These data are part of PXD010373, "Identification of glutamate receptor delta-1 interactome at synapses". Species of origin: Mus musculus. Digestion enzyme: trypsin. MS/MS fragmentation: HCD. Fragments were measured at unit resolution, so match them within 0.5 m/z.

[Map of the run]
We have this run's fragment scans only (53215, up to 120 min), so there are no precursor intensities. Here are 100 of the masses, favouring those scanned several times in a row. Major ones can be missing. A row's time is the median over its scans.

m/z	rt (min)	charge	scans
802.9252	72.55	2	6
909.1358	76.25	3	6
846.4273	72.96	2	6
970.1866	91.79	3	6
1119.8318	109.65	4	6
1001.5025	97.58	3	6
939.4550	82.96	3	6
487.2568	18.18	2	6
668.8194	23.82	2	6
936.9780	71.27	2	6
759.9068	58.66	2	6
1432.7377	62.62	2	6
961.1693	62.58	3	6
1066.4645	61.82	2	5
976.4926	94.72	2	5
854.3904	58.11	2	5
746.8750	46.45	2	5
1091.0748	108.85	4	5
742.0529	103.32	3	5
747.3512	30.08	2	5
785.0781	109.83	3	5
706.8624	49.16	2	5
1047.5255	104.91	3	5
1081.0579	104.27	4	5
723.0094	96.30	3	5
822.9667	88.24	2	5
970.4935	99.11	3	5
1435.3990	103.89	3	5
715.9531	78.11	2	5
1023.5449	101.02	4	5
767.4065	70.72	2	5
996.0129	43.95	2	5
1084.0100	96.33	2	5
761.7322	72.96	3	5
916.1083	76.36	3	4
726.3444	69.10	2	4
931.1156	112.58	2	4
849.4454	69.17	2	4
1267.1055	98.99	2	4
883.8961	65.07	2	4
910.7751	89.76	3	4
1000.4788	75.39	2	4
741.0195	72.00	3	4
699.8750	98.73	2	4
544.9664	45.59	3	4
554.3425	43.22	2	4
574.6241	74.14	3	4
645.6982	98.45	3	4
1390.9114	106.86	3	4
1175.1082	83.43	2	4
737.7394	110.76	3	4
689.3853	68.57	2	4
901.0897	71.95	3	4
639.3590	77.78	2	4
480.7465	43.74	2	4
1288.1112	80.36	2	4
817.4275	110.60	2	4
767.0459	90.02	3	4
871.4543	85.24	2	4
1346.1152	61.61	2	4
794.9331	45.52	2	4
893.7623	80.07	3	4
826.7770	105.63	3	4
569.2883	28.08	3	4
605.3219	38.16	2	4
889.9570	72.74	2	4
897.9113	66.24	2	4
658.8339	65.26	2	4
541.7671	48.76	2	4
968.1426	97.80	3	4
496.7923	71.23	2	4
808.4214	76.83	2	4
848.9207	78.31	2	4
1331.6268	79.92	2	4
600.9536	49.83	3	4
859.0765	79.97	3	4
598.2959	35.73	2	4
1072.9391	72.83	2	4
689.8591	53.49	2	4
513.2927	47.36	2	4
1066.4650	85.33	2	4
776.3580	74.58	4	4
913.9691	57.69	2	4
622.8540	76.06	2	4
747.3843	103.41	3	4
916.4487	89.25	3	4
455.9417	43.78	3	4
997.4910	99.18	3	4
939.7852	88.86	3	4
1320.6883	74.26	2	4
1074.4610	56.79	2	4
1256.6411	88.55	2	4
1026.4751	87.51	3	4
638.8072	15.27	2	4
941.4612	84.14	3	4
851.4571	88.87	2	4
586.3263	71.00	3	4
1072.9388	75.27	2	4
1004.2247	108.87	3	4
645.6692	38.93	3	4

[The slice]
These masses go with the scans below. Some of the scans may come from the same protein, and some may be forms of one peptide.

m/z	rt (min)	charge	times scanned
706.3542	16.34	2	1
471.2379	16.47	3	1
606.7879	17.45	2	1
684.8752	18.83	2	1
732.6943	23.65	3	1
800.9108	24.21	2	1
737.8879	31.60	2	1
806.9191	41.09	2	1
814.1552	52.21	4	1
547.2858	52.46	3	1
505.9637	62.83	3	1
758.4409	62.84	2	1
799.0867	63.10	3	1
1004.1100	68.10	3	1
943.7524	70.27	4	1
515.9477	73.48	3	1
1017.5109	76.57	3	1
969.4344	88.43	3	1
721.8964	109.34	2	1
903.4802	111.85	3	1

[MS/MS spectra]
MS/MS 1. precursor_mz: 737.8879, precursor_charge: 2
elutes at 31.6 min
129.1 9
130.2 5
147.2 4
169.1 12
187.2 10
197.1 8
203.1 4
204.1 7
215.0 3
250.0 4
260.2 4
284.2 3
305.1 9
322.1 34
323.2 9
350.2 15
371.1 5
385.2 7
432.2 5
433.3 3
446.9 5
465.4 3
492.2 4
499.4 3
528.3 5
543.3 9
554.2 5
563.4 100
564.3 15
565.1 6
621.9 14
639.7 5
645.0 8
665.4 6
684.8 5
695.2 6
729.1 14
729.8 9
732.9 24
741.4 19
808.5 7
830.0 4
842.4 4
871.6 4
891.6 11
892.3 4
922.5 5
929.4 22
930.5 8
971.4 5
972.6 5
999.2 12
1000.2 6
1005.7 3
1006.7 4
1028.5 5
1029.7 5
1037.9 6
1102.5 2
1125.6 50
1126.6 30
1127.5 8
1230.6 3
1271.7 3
Interpreted peaks: {"y1": 147.2, "y2": 204.1, "y5": 543.3, "y7": 741.4, "y7^2+": 371.1, "y8": 842.4, "y9": 929.4, "y9^2+": 465.4, "y10": 1028.5, "y11": 1125.6, "y11^2+": 563.4, "y12^2+": 645.0, "b2": 350.2, "y1-18": 129.1, "y2-17": 187.2, "b4-18": 528.3, "a2": 322.1, "precursor-18^2+": 729.1, "precursor-17^2+": 729.8, "y9 isotope": 930.5, "y11 isotope": 1126.6}
Call: WYPVSTPTPNKGK (prob. 0.99)

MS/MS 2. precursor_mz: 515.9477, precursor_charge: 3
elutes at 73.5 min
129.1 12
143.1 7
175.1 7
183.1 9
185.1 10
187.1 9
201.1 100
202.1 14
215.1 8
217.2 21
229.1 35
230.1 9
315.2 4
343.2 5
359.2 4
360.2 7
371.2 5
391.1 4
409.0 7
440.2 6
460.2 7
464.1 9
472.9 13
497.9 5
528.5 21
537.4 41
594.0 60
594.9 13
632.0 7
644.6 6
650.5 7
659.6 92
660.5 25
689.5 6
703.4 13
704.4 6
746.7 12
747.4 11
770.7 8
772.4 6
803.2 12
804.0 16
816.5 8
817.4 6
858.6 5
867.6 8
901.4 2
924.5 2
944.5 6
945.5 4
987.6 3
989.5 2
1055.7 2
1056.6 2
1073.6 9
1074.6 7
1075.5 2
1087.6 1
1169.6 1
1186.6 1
Interpreted peaks: {"y1": 175.1, "y3": 359.2, "y4": 460.2, "y6": 703.4, "y7": 816.5, "y7^2+": 409.0, "y8": 944.5, "y8^2+": 472.9, "y9": 1073.6, "y9^2+": 537.4, "y10": 1186.6, "y10^2+": 594.0, "y11^2+": 659.6, "y11^3+": 440.2, "b2": 229.1, "b3": 360.2, "y9-17": 1056.6, "y9-18^2+": 528.5, "a2": 201.1, "y8-18^2+ or y8-17^2+": 464.1, "y6 isotope": 704.4, "y8 isotope": 945.5, "y9 isotope": 1074.6}
Call: DLMIEQLDKTLAR (prob. 0.99)

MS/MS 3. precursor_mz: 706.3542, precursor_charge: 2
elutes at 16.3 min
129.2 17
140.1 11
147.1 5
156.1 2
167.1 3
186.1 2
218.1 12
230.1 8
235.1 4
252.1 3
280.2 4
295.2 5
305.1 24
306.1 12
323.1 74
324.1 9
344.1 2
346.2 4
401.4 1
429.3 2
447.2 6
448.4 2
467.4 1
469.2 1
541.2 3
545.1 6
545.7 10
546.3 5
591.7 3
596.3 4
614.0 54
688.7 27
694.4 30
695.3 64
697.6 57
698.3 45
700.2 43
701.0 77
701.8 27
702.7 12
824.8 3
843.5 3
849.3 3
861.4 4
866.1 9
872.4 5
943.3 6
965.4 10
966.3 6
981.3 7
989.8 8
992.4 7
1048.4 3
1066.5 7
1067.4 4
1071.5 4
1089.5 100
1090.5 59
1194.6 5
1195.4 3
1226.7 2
Interpreted peaks: {"y1": 147.1, "y2": 218.1, "y3": 346.2, "y4": 447.2, "y5": 546.3, "y8": 861.4, "y9": 992.4, "y10": 1089.5, "y10^2+": 545.7, "y11^2+": 614.0, "b2": 186.1, "b3": 323.1, "b8": 866.1, "b9": 965.4, "b10": 1066.5, "b11": 1194.6, "y1-18": 129.2, "y8-18": 843.5, "y10-18": 1071.5, "b3-18": 305.1, "b8-17": 849.3, "b10-18": 1048.4, "a3": 295.2, "precursor-18^2+": 697.6, "precursor-17^2+": 698.3, "y4 isotope": 448.4, "b9 isotope": 966.3, "b10 isotope": 1067.4, "y10 isotope": 1090.5, "b11 isotope": 1195.4}
Call: ANHPMDAEVTKAK (prob. 0.99)

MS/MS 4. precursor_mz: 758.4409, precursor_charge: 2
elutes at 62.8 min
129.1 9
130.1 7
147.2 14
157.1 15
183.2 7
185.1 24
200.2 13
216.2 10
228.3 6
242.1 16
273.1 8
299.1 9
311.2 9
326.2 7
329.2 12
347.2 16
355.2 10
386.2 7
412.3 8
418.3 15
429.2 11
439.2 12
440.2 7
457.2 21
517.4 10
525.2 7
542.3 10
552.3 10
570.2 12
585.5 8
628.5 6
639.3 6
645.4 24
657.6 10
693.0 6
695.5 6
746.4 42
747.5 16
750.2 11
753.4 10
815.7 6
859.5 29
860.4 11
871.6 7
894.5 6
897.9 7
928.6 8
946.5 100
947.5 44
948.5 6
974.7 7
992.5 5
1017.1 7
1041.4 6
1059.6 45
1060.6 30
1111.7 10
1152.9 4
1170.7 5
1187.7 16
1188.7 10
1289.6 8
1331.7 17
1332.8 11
Interpreted peaks: {"y1": 147.2, "y3": 347.2, "y4": 418.3, "y5": 517.4, "y6": 645.4, "y7": 746.4, "y8": 859.5, "y9": 946.5, "y10": 1059.6, "y11": 1187.7, "y13": 1331.7, "b2": 185.1, "b3": 242.1, "b4": 329.2, "b5": 457.2, "b6": 570.2, "b9": 871.6, "y1-18": 129.1, "y6-17": 628.5, "y9-18": 928.6, "y11-17": 1170.7, "y11-18^2+": 585.5, "y14-18^2+": 693.0, "b4-18": 311.2, "b5-18": 439.2, "b6-18": 552.3, "b7-18": 639.3, "b8-17": 753.4, "a2": 157.1, "a5": 429.2, "a6": 542.3, "y7 isotope": 747.5, "y8 isotope": 860.4, "y9 isotope": 947.5, "y10 isotope": 1060.6, "y11 isotope": 1188.7, "y13 isotope": 1332.8}
Call: LAGSQLSITQVASIK (prob. 0.99)

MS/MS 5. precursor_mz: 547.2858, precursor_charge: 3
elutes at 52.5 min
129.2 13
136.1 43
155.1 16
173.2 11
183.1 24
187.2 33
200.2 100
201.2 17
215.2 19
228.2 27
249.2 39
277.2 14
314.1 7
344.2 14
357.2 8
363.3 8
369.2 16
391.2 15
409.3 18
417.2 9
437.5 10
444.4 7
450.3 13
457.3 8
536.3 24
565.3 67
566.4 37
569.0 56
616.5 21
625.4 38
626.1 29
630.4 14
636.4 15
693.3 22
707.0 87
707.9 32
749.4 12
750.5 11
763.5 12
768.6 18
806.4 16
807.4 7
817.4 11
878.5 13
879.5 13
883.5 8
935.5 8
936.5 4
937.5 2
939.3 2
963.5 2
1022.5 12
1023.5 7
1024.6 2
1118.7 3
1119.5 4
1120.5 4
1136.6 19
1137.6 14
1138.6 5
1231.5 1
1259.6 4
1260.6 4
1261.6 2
Interpreted peaks: {"y3": 450.3, "y4": 565.3, "y5": 693.3, "y6": 806.4, "y7": 935.5, "y8": 1022.5, "y9": 1136.6, "y9^2+": 569.0, "y10^2+": 625.4, "y11^2+": 707.0, "y12^2+": 763.5, "b2": 228.2, "b3": 391.2, "y9-17": 1119.5, "y10-18^2+": 616.5, "b6-18^2+": 344.2, "b7-17": 817.4, "a2": 200.2, "a3": 363.3, "Y immonium": 136.1, "y6 isotope": 807.4, "y7 isotope": 936.5, "y8 isotope": 1023.5, "y9 isotope": 1137.6}
Call: NLYINSELQDFRK (prob. 0.99)

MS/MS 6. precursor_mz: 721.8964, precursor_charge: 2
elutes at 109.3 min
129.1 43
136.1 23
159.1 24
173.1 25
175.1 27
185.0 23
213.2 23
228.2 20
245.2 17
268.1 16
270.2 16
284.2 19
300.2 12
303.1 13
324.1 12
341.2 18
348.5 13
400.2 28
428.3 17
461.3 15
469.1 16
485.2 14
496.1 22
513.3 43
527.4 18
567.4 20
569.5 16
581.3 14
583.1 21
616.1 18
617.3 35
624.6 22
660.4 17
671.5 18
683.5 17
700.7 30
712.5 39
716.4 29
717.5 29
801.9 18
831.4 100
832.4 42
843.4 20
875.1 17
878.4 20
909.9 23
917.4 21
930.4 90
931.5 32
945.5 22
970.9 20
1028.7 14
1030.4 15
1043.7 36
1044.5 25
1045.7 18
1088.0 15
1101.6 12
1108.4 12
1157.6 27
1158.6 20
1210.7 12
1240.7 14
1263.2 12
Interpreted peaks: {"y1": 175.1, "y5": 617.3, "y6": 716.4, "y7": 831.4, "y8": 930.4, "y9": 1043.7, "y10": 1157.6, "b2": 173.1, "b4": 400.2, "b5": 513.3, "y2-18": 270.2, "b3-18": 268.1, "b5-17": 496.1, "a5": 485.2, "precursor-18^2+": 712.5, "y7 isotope": 832.4, "y8 isotope": 931.5, "y9 isotope": 1044.5, "y10 isotope": 1158.6}
Call: DGLNLVDVSELLR (prob. 0.99)

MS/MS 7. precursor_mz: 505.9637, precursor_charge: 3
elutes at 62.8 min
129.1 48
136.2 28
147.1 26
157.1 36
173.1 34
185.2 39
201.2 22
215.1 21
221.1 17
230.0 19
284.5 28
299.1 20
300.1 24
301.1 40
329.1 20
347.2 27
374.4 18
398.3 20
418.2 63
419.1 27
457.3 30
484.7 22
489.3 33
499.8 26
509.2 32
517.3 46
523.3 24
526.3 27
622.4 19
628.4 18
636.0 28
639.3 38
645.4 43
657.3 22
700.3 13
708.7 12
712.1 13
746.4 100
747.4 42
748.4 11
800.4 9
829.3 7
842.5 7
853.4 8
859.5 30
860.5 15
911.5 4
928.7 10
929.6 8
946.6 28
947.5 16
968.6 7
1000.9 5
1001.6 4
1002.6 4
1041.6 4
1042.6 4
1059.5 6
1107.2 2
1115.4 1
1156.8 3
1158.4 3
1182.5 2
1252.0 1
The same neutral mass as scan 4, in a different charge state and at about the same time. Shared peaks include scan 4's y3, y4, y5, y6, y7, y8, y9 and y10.
Interpreted peaks: {"y1": 147.1, "y3": 347.2, "y4": 418.2, "y5": 517.3, "y6": 645.4, "y7": 746.4, "y8": 859.5, "y9": 946.6, "y10": 1059.5, "b2": 185.2, "b5": 457.3, "b7": 657.3, "y1-18": 129.1, "y6-17": 628.4, "y8-17": 842.5, "y10-18": 1041.6, "y10-17": 1042.6, "b7-18": 639.3, "b9-18": 853.4, "a2": 157.1, "b4 or b7^2+": 329.1, "y7 isotope": 747.4, "y8 isotope": 860.5, "y9 isotope": 947.5}
Call: LAGSQLSITQVASIK (prob. 0.99)

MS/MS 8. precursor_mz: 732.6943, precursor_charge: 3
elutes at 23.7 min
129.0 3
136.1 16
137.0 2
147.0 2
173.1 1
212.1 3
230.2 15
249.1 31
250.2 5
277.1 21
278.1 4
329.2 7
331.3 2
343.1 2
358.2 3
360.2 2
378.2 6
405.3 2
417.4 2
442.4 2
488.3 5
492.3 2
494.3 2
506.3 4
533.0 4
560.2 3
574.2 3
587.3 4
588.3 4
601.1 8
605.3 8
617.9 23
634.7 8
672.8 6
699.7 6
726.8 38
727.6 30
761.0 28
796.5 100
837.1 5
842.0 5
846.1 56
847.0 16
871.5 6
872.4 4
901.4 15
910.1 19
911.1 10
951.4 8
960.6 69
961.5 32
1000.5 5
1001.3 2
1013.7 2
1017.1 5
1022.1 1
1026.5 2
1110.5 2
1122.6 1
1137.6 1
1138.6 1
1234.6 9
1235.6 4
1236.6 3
Interpreted peaks: {"y8": 871.5, "y9": 1000.5, "y10": 1137.6, "y11": 1234.6, "y11^2+": 617.9, "y14^2+": 761.0, "y15^2+": 796.5, "y16^2+": 846.1, "y17^2+": 910.1, "y18^2+": 960.6, "b2": 277.1, "b3": 378.2, "b4": 506.3, "b5": 605.3, "y1-18": 129.0, "y10-18^2+": 560.2, "y17-18^3+": 601.1, "y18-18^2+": 951.4, "b3-18": 360.2, "b4-18": 488.3, "b5-18": 587.3, "b5-17": 588.3, "a2": 249.1, "precursor-18^3+": 726.8, "Y immonium": 136.1, "y9 isotope": 1001.3, "y11 isotope": 1235.6}
Call: YLTQVATGQPHEGSSYSSRK (prob. 0.99)

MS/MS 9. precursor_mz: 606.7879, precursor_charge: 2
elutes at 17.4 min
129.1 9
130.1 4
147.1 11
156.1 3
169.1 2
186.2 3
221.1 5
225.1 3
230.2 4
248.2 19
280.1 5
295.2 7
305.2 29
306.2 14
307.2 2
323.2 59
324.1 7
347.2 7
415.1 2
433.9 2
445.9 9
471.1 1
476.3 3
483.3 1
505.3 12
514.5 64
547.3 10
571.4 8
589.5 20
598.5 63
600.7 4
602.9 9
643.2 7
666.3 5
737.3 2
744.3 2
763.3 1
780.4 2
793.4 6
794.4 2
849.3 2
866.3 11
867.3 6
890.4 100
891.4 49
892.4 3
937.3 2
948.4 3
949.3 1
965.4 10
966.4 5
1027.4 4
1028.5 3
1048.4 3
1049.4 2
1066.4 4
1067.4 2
Against scan 3, the neutral mass is about 199.13 Da lighter. Recurring here: that scan's b2, b3, b8, b9, b10 and y1. Moved by the same mass, divided by the ion's charge: scan 3's y4 to 248.2 (y2 here), y5 to 347.2 (y3 here), y9 to 793.4 (y7 here), y10 to 890.4 (y8 here), y10^2+ to 445.9 (y8^2+ here).
Interpreted peaks: {"y1": 147.1, "y2": 248.2, "y3": 347.2, "y4": 476.3, "y5": 547.3, "y7": 793.4, "y8": 890.4, "y8^2+": 445.9, "y9": 1027.4, "y9^2+": 514.5, "y10^2+": 571.4, "b2": 186.2, "b3": 323.2, "b6": 666.3, "b7": 737.3, "b8": 866.3, "b9": 965.4, "b10": 1066.4, "y1-18": 129.1, "y2-18": 230.2, "y9-18^2+": 505.3, "b2-17": 169.1, "b3-18": 305.2, "b8-17": 849.3, "b9-17": 948.4, "b10-18": 1048.4, "a3": 295.2, "y7 isotope": 794.4, "b8 isotope": 867.3, "y8 isotope": 891.4, "b9-17 isotope": 949.3, "b9 isotope": 966.4, "y9 isotope": 1028.5, "b10 isotope": 1067.4}
Call: ANHPMDAEVTK (prob. 0.99)

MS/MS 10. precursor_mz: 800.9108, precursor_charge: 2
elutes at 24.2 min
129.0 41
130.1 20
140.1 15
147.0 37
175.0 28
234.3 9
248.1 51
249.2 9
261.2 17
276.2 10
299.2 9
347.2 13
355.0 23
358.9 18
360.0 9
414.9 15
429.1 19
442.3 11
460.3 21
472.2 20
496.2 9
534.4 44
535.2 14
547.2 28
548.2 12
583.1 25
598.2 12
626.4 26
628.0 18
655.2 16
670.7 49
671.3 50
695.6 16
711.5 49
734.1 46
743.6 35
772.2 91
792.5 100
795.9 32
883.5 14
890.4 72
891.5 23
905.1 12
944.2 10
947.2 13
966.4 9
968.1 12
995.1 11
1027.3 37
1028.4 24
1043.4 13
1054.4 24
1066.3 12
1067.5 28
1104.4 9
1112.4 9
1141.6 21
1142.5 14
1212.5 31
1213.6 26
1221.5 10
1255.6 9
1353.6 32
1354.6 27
Relative to scan 9, the neutral mass is about 388.25 Da heavier. The peaks in common include that scan's y1, y2, y3, y5, y8 and y9. Moved by the same mass: that scan's b3 to 711.5 (b6 here), b6 to 1054.4 (b9 here), b9 to 1353.6 (b12 here).
Interpreted peaks: {"y1": 147.0, "y2": 248.1, "y3": 347.2, "y5": 547.2, "y8": 890.4, "y9": 1027.3, "y10": 1141.6, "y11": 1212.5, "y12^2+": 670.7, "b2": 261.2, "b4": 460.3, "b6": 711.5, "b9": 1054.4, "b12": 1353.6, "y1-18": 129.0, "b4-18": 442.3, "y5 isotope": 548.2, "y8 isotope": 891.5, "y9 isotope": 1028.4, "y10 isotope": 1142.5, "y11 isotope": 1213.6, "b12 isotope": 1354.6}
Call: IFKANHPMDAEVTK (prob. 0.99)

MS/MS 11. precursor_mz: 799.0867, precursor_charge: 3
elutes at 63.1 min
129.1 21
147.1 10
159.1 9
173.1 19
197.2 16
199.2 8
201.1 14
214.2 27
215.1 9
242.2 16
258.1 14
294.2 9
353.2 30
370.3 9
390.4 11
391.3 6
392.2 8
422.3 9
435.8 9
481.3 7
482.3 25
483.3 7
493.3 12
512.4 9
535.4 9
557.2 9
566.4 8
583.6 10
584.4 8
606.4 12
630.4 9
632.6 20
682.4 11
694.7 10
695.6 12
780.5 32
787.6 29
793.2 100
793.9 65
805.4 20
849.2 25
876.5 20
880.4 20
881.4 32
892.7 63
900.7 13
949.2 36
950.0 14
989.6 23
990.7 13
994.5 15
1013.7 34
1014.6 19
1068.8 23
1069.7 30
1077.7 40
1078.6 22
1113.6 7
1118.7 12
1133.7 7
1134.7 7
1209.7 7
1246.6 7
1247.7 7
Interpreted peaks: {"y1": 147.1, "y2": 294.2, "y3": 422.3, "y4": 493.3, "y5": 606.4, "y7": 805.4, "y8": 876.5, "y9": 989.6, "y10": 1118.7, "y11": 1246.6, "y15^2+": 849.2, "y16^2+": 892.7, "y17^2+": 949.2, "y18^2+": 1013.7, "y19^2+": 1077.7, "b2": 242.2, "b3": 370.3, "y1-18": 129.1, "b3-17": 353.2, "b4-18": 481.3, "b4-17": 482.3, "b6-17": 682.4, "b11-18^2+": 630.4, "a2": 214.2, "precursor-18^3+": 793.2, "b4-17 isotope": 483.3, "y9 isotope": 990.7}
Call: QLQELSGQHQQELAAQLAQFK (prob. 0.99)

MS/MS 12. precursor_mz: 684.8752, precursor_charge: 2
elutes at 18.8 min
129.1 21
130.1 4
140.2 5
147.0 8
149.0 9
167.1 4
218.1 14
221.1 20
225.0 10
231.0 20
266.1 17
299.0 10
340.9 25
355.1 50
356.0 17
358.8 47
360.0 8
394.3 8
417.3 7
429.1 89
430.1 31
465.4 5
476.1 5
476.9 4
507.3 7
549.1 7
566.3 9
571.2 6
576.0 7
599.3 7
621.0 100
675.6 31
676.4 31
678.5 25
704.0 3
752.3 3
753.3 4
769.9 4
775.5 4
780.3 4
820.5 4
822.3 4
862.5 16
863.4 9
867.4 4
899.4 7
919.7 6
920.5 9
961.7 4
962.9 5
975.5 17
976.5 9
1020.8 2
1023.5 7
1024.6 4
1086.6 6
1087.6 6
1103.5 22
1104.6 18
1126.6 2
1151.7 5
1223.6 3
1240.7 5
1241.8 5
Interpreted peaks: {"y1": 147.0, "y2": 218.1, "y4": 417.3, "y7": 775.5, "y8": 862.5, "y9": 975.5, "y10": 1103.5, "y11": 1240.7, "y11^2+": 621.0, "b2": 266.1, "b3": 394.3, "b4": 507.3, "b9": 1023.5, "b10": 1151.7, "y1-18": 129.1, "y10-17": 1086.6, "y11-17": 1223.6, "a5": 566.3, "precursor-18^2+": 675.6, "y8 isotope": 863.4, "y9 isotope": 976.5, "b9 isotope": 1024.6, "y10 isotope": 1104.6}
Call: KHQISMQVAQAK (prob. 0.99)

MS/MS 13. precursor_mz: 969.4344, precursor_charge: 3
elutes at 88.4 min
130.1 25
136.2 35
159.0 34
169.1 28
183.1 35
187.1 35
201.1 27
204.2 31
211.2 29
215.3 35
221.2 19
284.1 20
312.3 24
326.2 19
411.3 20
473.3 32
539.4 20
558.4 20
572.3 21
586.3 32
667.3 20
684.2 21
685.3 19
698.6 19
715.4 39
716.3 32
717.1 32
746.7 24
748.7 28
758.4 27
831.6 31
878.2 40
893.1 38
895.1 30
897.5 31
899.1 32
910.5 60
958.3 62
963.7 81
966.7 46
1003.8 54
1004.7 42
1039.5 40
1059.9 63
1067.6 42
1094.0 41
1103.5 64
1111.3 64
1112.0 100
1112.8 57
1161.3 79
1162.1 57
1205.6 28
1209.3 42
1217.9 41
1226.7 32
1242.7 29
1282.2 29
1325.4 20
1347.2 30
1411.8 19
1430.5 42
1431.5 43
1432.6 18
Interpreted peaks: {"y6": 715.4, "y12": 1430.5, "y15^2+": 910.5, "y16^2+": 1003.8, "y19^2+": 1161.3, "y20^2+": 1217.9, "y21^2+": 1282.2, "b2": 215.3, "b4": 473.3, "b5": 586.3, "b3-18": 326.2, "a2": 187.1, "a5 or y14^3+": 558.4, "b6-18 or y11^2+": 667.3, "precursor-18^3+": 963.7, "W immonium": 159.0, "y12 isotope": 1431.5}
Call: LTEELVSEWFNQPWSSEESDNHSR (prob. 0.90)

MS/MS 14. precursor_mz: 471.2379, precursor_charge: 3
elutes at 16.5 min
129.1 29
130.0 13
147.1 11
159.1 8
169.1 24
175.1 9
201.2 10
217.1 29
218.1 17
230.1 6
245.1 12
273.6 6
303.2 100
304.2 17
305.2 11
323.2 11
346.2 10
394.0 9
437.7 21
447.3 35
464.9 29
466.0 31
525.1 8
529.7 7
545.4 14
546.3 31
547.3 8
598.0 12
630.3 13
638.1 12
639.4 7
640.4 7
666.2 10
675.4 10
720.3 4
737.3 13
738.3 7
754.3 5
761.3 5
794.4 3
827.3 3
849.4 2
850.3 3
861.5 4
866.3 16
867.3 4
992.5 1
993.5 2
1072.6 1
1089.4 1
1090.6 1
Same neutral mass as scan 3, in a different charge state and at about the same time. Recurring here: scan 3's y1, y2, y3, y4, y5, y8, y9 and y10^2+.
Interpreted peaks: {"y1": 147.1, "y2": 218.1, "y3": 346.2, "y4": 447.3, "y5": 546.3, "y5^2+": 273.6, "y6": 675.4, "y8": 861.5, "y9": 992.5, "y10^2+": 545.4, "b3": 323.2, "b6": 666.2, "b7": 737.3, "b8": 866.3, "b11^2+": 598.0, "y1-18": 129.1, "y2-17": 201.2, "b2-17": 169.1, "b7-17": 720.3, "b8-17": 849.4, "y5 isotope": 547.3, "b7 isotope": 738.3, "b8 isotope": 867.3}
Call: ANHPMDAEVTKAK (prob. 0.99)

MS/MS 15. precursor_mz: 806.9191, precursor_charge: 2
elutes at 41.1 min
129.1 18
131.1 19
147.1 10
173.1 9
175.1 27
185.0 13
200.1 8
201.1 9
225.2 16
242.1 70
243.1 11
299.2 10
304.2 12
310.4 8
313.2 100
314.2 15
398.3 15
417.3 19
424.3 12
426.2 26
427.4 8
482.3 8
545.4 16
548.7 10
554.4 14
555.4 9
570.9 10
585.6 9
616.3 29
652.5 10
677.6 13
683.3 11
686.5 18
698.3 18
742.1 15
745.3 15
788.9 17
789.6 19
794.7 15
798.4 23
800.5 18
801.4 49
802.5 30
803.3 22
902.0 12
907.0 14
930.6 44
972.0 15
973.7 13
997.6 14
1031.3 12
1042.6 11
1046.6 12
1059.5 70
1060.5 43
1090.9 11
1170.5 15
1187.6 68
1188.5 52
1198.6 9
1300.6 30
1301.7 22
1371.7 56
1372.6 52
Interpreted peaks: {"y1": 175.1, "y2": 304.2, "y3": 417.3, "y4": 545.4, "y5": 616.3, "y7": 801.4, "y8": 930.6, "y9": 1059.5, "y10": 1187.6, "y11": 1300.6, "y12": 1371.7, "y12^2+": 686.5, "b2": 242.1, "b3": 313.2, "b4": 426.2, "b5": 554.4, "b6": 683.3, "y10-17": 1170.5, "b2-17": 225.2, "a4": 398.3, "b4 isotope": 427.4, "y7 isotope": 802.5, "y9 isotope": 1060.5, "y10 isotope": 1188.5, "y11 isotope": 1301.7, "y12 isotope": 1372.6}
Call: LQALQEEGQAQLER (prob. 0.99)

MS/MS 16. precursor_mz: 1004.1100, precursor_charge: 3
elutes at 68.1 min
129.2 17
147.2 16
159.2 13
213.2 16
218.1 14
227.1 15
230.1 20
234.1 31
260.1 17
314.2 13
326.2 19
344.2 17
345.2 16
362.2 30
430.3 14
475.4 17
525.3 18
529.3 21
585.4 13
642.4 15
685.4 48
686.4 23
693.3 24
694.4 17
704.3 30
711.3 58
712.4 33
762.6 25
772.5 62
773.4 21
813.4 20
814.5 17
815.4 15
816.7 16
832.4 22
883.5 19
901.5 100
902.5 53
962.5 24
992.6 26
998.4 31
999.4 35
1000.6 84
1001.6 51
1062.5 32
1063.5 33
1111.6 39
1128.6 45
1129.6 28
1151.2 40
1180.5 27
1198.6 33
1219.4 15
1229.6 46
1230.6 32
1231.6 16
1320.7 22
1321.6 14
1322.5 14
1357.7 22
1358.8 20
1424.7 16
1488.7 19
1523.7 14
Interpreted peaks: {"y1": 147.2, "y2": 218.1, "y6": 704.3, "y7": 832.4, "y9": 1062.5, "y11": 1320.7, "b4": 430.3, "b5": 529.3, "b6": 642.4, "y1-18": 129.2, "b16-18^2+": 901.5, "precursor-18^3+": 998.4, "W immonium": 159.2, "y11 isotope": 1321.6}
Call: TAAWVLNNGQYEEDVEETEQNQDEAK (prob. 0.90)

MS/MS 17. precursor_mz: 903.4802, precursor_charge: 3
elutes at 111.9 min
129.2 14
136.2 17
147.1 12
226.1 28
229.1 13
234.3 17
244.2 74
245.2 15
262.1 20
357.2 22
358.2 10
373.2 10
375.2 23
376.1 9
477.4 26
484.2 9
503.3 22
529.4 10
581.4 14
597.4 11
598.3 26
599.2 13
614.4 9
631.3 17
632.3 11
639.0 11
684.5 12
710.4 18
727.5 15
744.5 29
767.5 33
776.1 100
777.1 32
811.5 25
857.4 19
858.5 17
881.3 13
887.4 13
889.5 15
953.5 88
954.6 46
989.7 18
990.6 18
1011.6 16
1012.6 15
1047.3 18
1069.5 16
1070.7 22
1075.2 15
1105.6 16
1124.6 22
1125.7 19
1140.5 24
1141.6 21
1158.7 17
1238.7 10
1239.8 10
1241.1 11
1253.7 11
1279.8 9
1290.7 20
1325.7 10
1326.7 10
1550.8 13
Interpreted peaks: {"y1": 147.1, "y2": 244.2, "y3": 357.2, "y9": 953.5, "y9^2+": 477.4, "y11": 1124.6, "y12": 1238.7, "y13": 1325.7, "y15": 1550.8, "y15^2+": 776.1, "y16^2+": 811.5, "b2": 262.1, "b3": 375.2, "b4": 503.3, "b5": 631.3, "b6": 744.5, "b7": 857.4, "y1-18": 129.2, "y2-18": 226.1, "b5-17": 614.4, "b9-18": 1069.5, "b10-18": 1140.5, "b10 or y22-18^2+": 1158.7, "y9 isotope": 954.6, "y11 isotope": 1125.7, "y12 isotope": 1239.8, "y13 isotope": 1326.7}
Call: NFLQQLLETAPQSNGNPSADLLLPK (prob. 0.99)

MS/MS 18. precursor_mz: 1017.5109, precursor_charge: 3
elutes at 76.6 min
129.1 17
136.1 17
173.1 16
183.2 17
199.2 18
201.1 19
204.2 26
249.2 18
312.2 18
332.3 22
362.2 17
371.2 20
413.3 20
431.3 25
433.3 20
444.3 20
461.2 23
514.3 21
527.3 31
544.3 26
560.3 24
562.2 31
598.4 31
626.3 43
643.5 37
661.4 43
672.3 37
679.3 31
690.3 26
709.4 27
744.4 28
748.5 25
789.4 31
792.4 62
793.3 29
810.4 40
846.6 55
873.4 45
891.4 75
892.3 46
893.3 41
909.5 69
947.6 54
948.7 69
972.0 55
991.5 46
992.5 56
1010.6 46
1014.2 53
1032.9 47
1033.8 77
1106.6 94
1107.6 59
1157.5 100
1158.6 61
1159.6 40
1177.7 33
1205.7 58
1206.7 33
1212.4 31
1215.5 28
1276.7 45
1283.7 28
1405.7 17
Interpreted peaks: nothing assigned
Call: no reliable match

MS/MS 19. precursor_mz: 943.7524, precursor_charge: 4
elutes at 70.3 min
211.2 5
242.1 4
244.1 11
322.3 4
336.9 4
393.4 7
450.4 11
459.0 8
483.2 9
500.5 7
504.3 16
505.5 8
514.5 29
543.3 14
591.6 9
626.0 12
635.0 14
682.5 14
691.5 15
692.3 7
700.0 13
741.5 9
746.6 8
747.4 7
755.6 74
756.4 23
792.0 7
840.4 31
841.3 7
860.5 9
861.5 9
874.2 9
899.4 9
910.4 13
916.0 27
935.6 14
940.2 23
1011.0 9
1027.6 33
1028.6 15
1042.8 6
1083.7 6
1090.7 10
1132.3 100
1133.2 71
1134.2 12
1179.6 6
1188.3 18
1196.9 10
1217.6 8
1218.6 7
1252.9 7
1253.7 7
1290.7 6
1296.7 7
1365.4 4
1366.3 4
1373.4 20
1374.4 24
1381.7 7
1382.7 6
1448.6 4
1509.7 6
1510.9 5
Interpreted peaks: {"y2": 244.1, "y5": 543.3, "y11": 1217.6, "y19^2+": 1083.7, "y20^2+": 1132.3, "y22^2+": 1252.9, "y25^2+": 1373.4, "y25^3+": 916.0, "b4": 504.3, "b6^2+": 336.9, "b7^2+": 393.4, "b8": 899.4, "b8^2+": 450.4, "b9": 1027.6, "b9^2+": 514.5, "b11^2+": 591.6, "b12^2+": 635.0, "b13": 1381.7, "b13^2+": 691.5, "b14": 1509.7, "b14^2+": 755.6, "b16^2+": 860.5, "b22^2+": 1196.9, "b9 isotope": 1028.6, "y11 isotope": 1218.6, "b13 isotope": 1382.7, "b14 isotope": 1510.9}
Call: RPLHPALNQPGSLQPLSFQNPVYHLNNPVPAMPK (prob. 0.99)

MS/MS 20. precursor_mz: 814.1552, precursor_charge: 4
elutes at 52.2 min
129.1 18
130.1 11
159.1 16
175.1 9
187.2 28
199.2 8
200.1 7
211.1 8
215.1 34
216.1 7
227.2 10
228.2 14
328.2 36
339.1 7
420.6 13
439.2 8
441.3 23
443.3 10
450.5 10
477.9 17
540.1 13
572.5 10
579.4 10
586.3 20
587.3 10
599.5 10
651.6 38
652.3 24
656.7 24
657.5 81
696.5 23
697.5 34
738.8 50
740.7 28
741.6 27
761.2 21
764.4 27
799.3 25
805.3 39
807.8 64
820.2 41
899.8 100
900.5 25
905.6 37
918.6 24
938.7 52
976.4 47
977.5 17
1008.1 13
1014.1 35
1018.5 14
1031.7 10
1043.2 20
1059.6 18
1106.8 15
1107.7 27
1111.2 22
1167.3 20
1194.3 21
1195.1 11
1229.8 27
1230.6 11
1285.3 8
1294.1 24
Interpreted peaks: {"y1": 175.1, "y4": 443.3, "y10^2+": 572.5, "y18^2+": 1043.2, "y19^2+": 1106.8, "y19^3+": 738.8, "y21^2+": 1194.3, "y22^2+": 1229.8, "y22^3+": 820.2, "y24^3+": 905.6, "y25^3+": 938.7, "y26^3+": 976.4, "y27^3+": 1014.1, "b2": 215.1, "b3": 328.2, "b4": 441.3, "b5": 540.1, "b9^2+": 477.9, "a2": 187.2}
Call: TLLLVQQASSQSMTYSEKDEKENSLPNGR (prob. 0.99)

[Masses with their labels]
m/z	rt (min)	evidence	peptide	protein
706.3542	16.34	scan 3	ANHPMDAEVTKAK	Ap2a1
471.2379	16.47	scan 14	ANHPMDAEVTKAK	Ap2a1
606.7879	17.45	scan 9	ANHPMDAEVTK	Ap2a1
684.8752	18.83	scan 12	KHQISMQVAQAK	Agpat4
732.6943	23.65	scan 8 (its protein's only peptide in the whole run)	YLTQVATGQPHEGSSYSSRK	Med11 (rests on one peptide)
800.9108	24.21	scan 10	IFKANHPMDAEVTK	Ap2a1
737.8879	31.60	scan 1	WYPVSTPTPNKGK	Rasal2
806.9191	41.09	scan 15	LQALQEEGQAQLER	Cntrob
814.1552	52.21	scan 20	TLLLVQQASSQSMTYSEKDEKENSLPNGR	Rasal2
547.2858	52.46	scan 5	NLYINSELQDFRK	Slit2
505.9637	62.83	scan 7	LAGSQLSITQVASIK	Rasal2
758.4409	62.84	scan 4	LAGSQLSITQVASIK	Rasal2
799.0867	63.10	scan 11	QLQELSGQHQQELAAQLAQFK	Cntrob
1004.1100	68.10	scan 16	TAAWVLNNGQYEEDVEETEQNQDEAK	Rasal2
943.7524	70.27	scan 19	RPLHPALNQPGSLQPLSFQNPVYHLNNPVPAMPK	Rasal2
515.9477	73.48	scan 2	DLMIEQLDKTLAR	Cntrob
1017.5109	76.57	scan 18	unknown	-
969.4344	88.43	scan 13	LTEELVSEWFNQPWSSEESDNHSR	Med13l
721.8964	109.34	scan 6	DGLNLVDVSELLR	Cntrob
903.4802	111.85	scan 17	NFLQQLLETAPQSNGNPSADLLLPK	Cntrob

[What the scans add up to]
- Scans 1, 4, 7, 16, 19 and 20: 5 peptides of RAS protein activator like 2 (Rasal2, E9PW37). These scans cover residues 413-425, 824-852, 880-894, 911-944 and 1106-1131 of its 1286 residues.
- Scans 2, 6, 11, 15 and 17: 5 peptides of Centrobin (Cntrob, Q8CB62). These scans cover residues 224-236, 368-381, 479-499, 703-727 and 786-798 of its 887 residues.
- Scans 3, 9, 10 and 14: 3 peptides of AP-2 complex subunit alpha-1 (Ap2a1, P17426). These scans cover residues 892-907 of its 977 residues.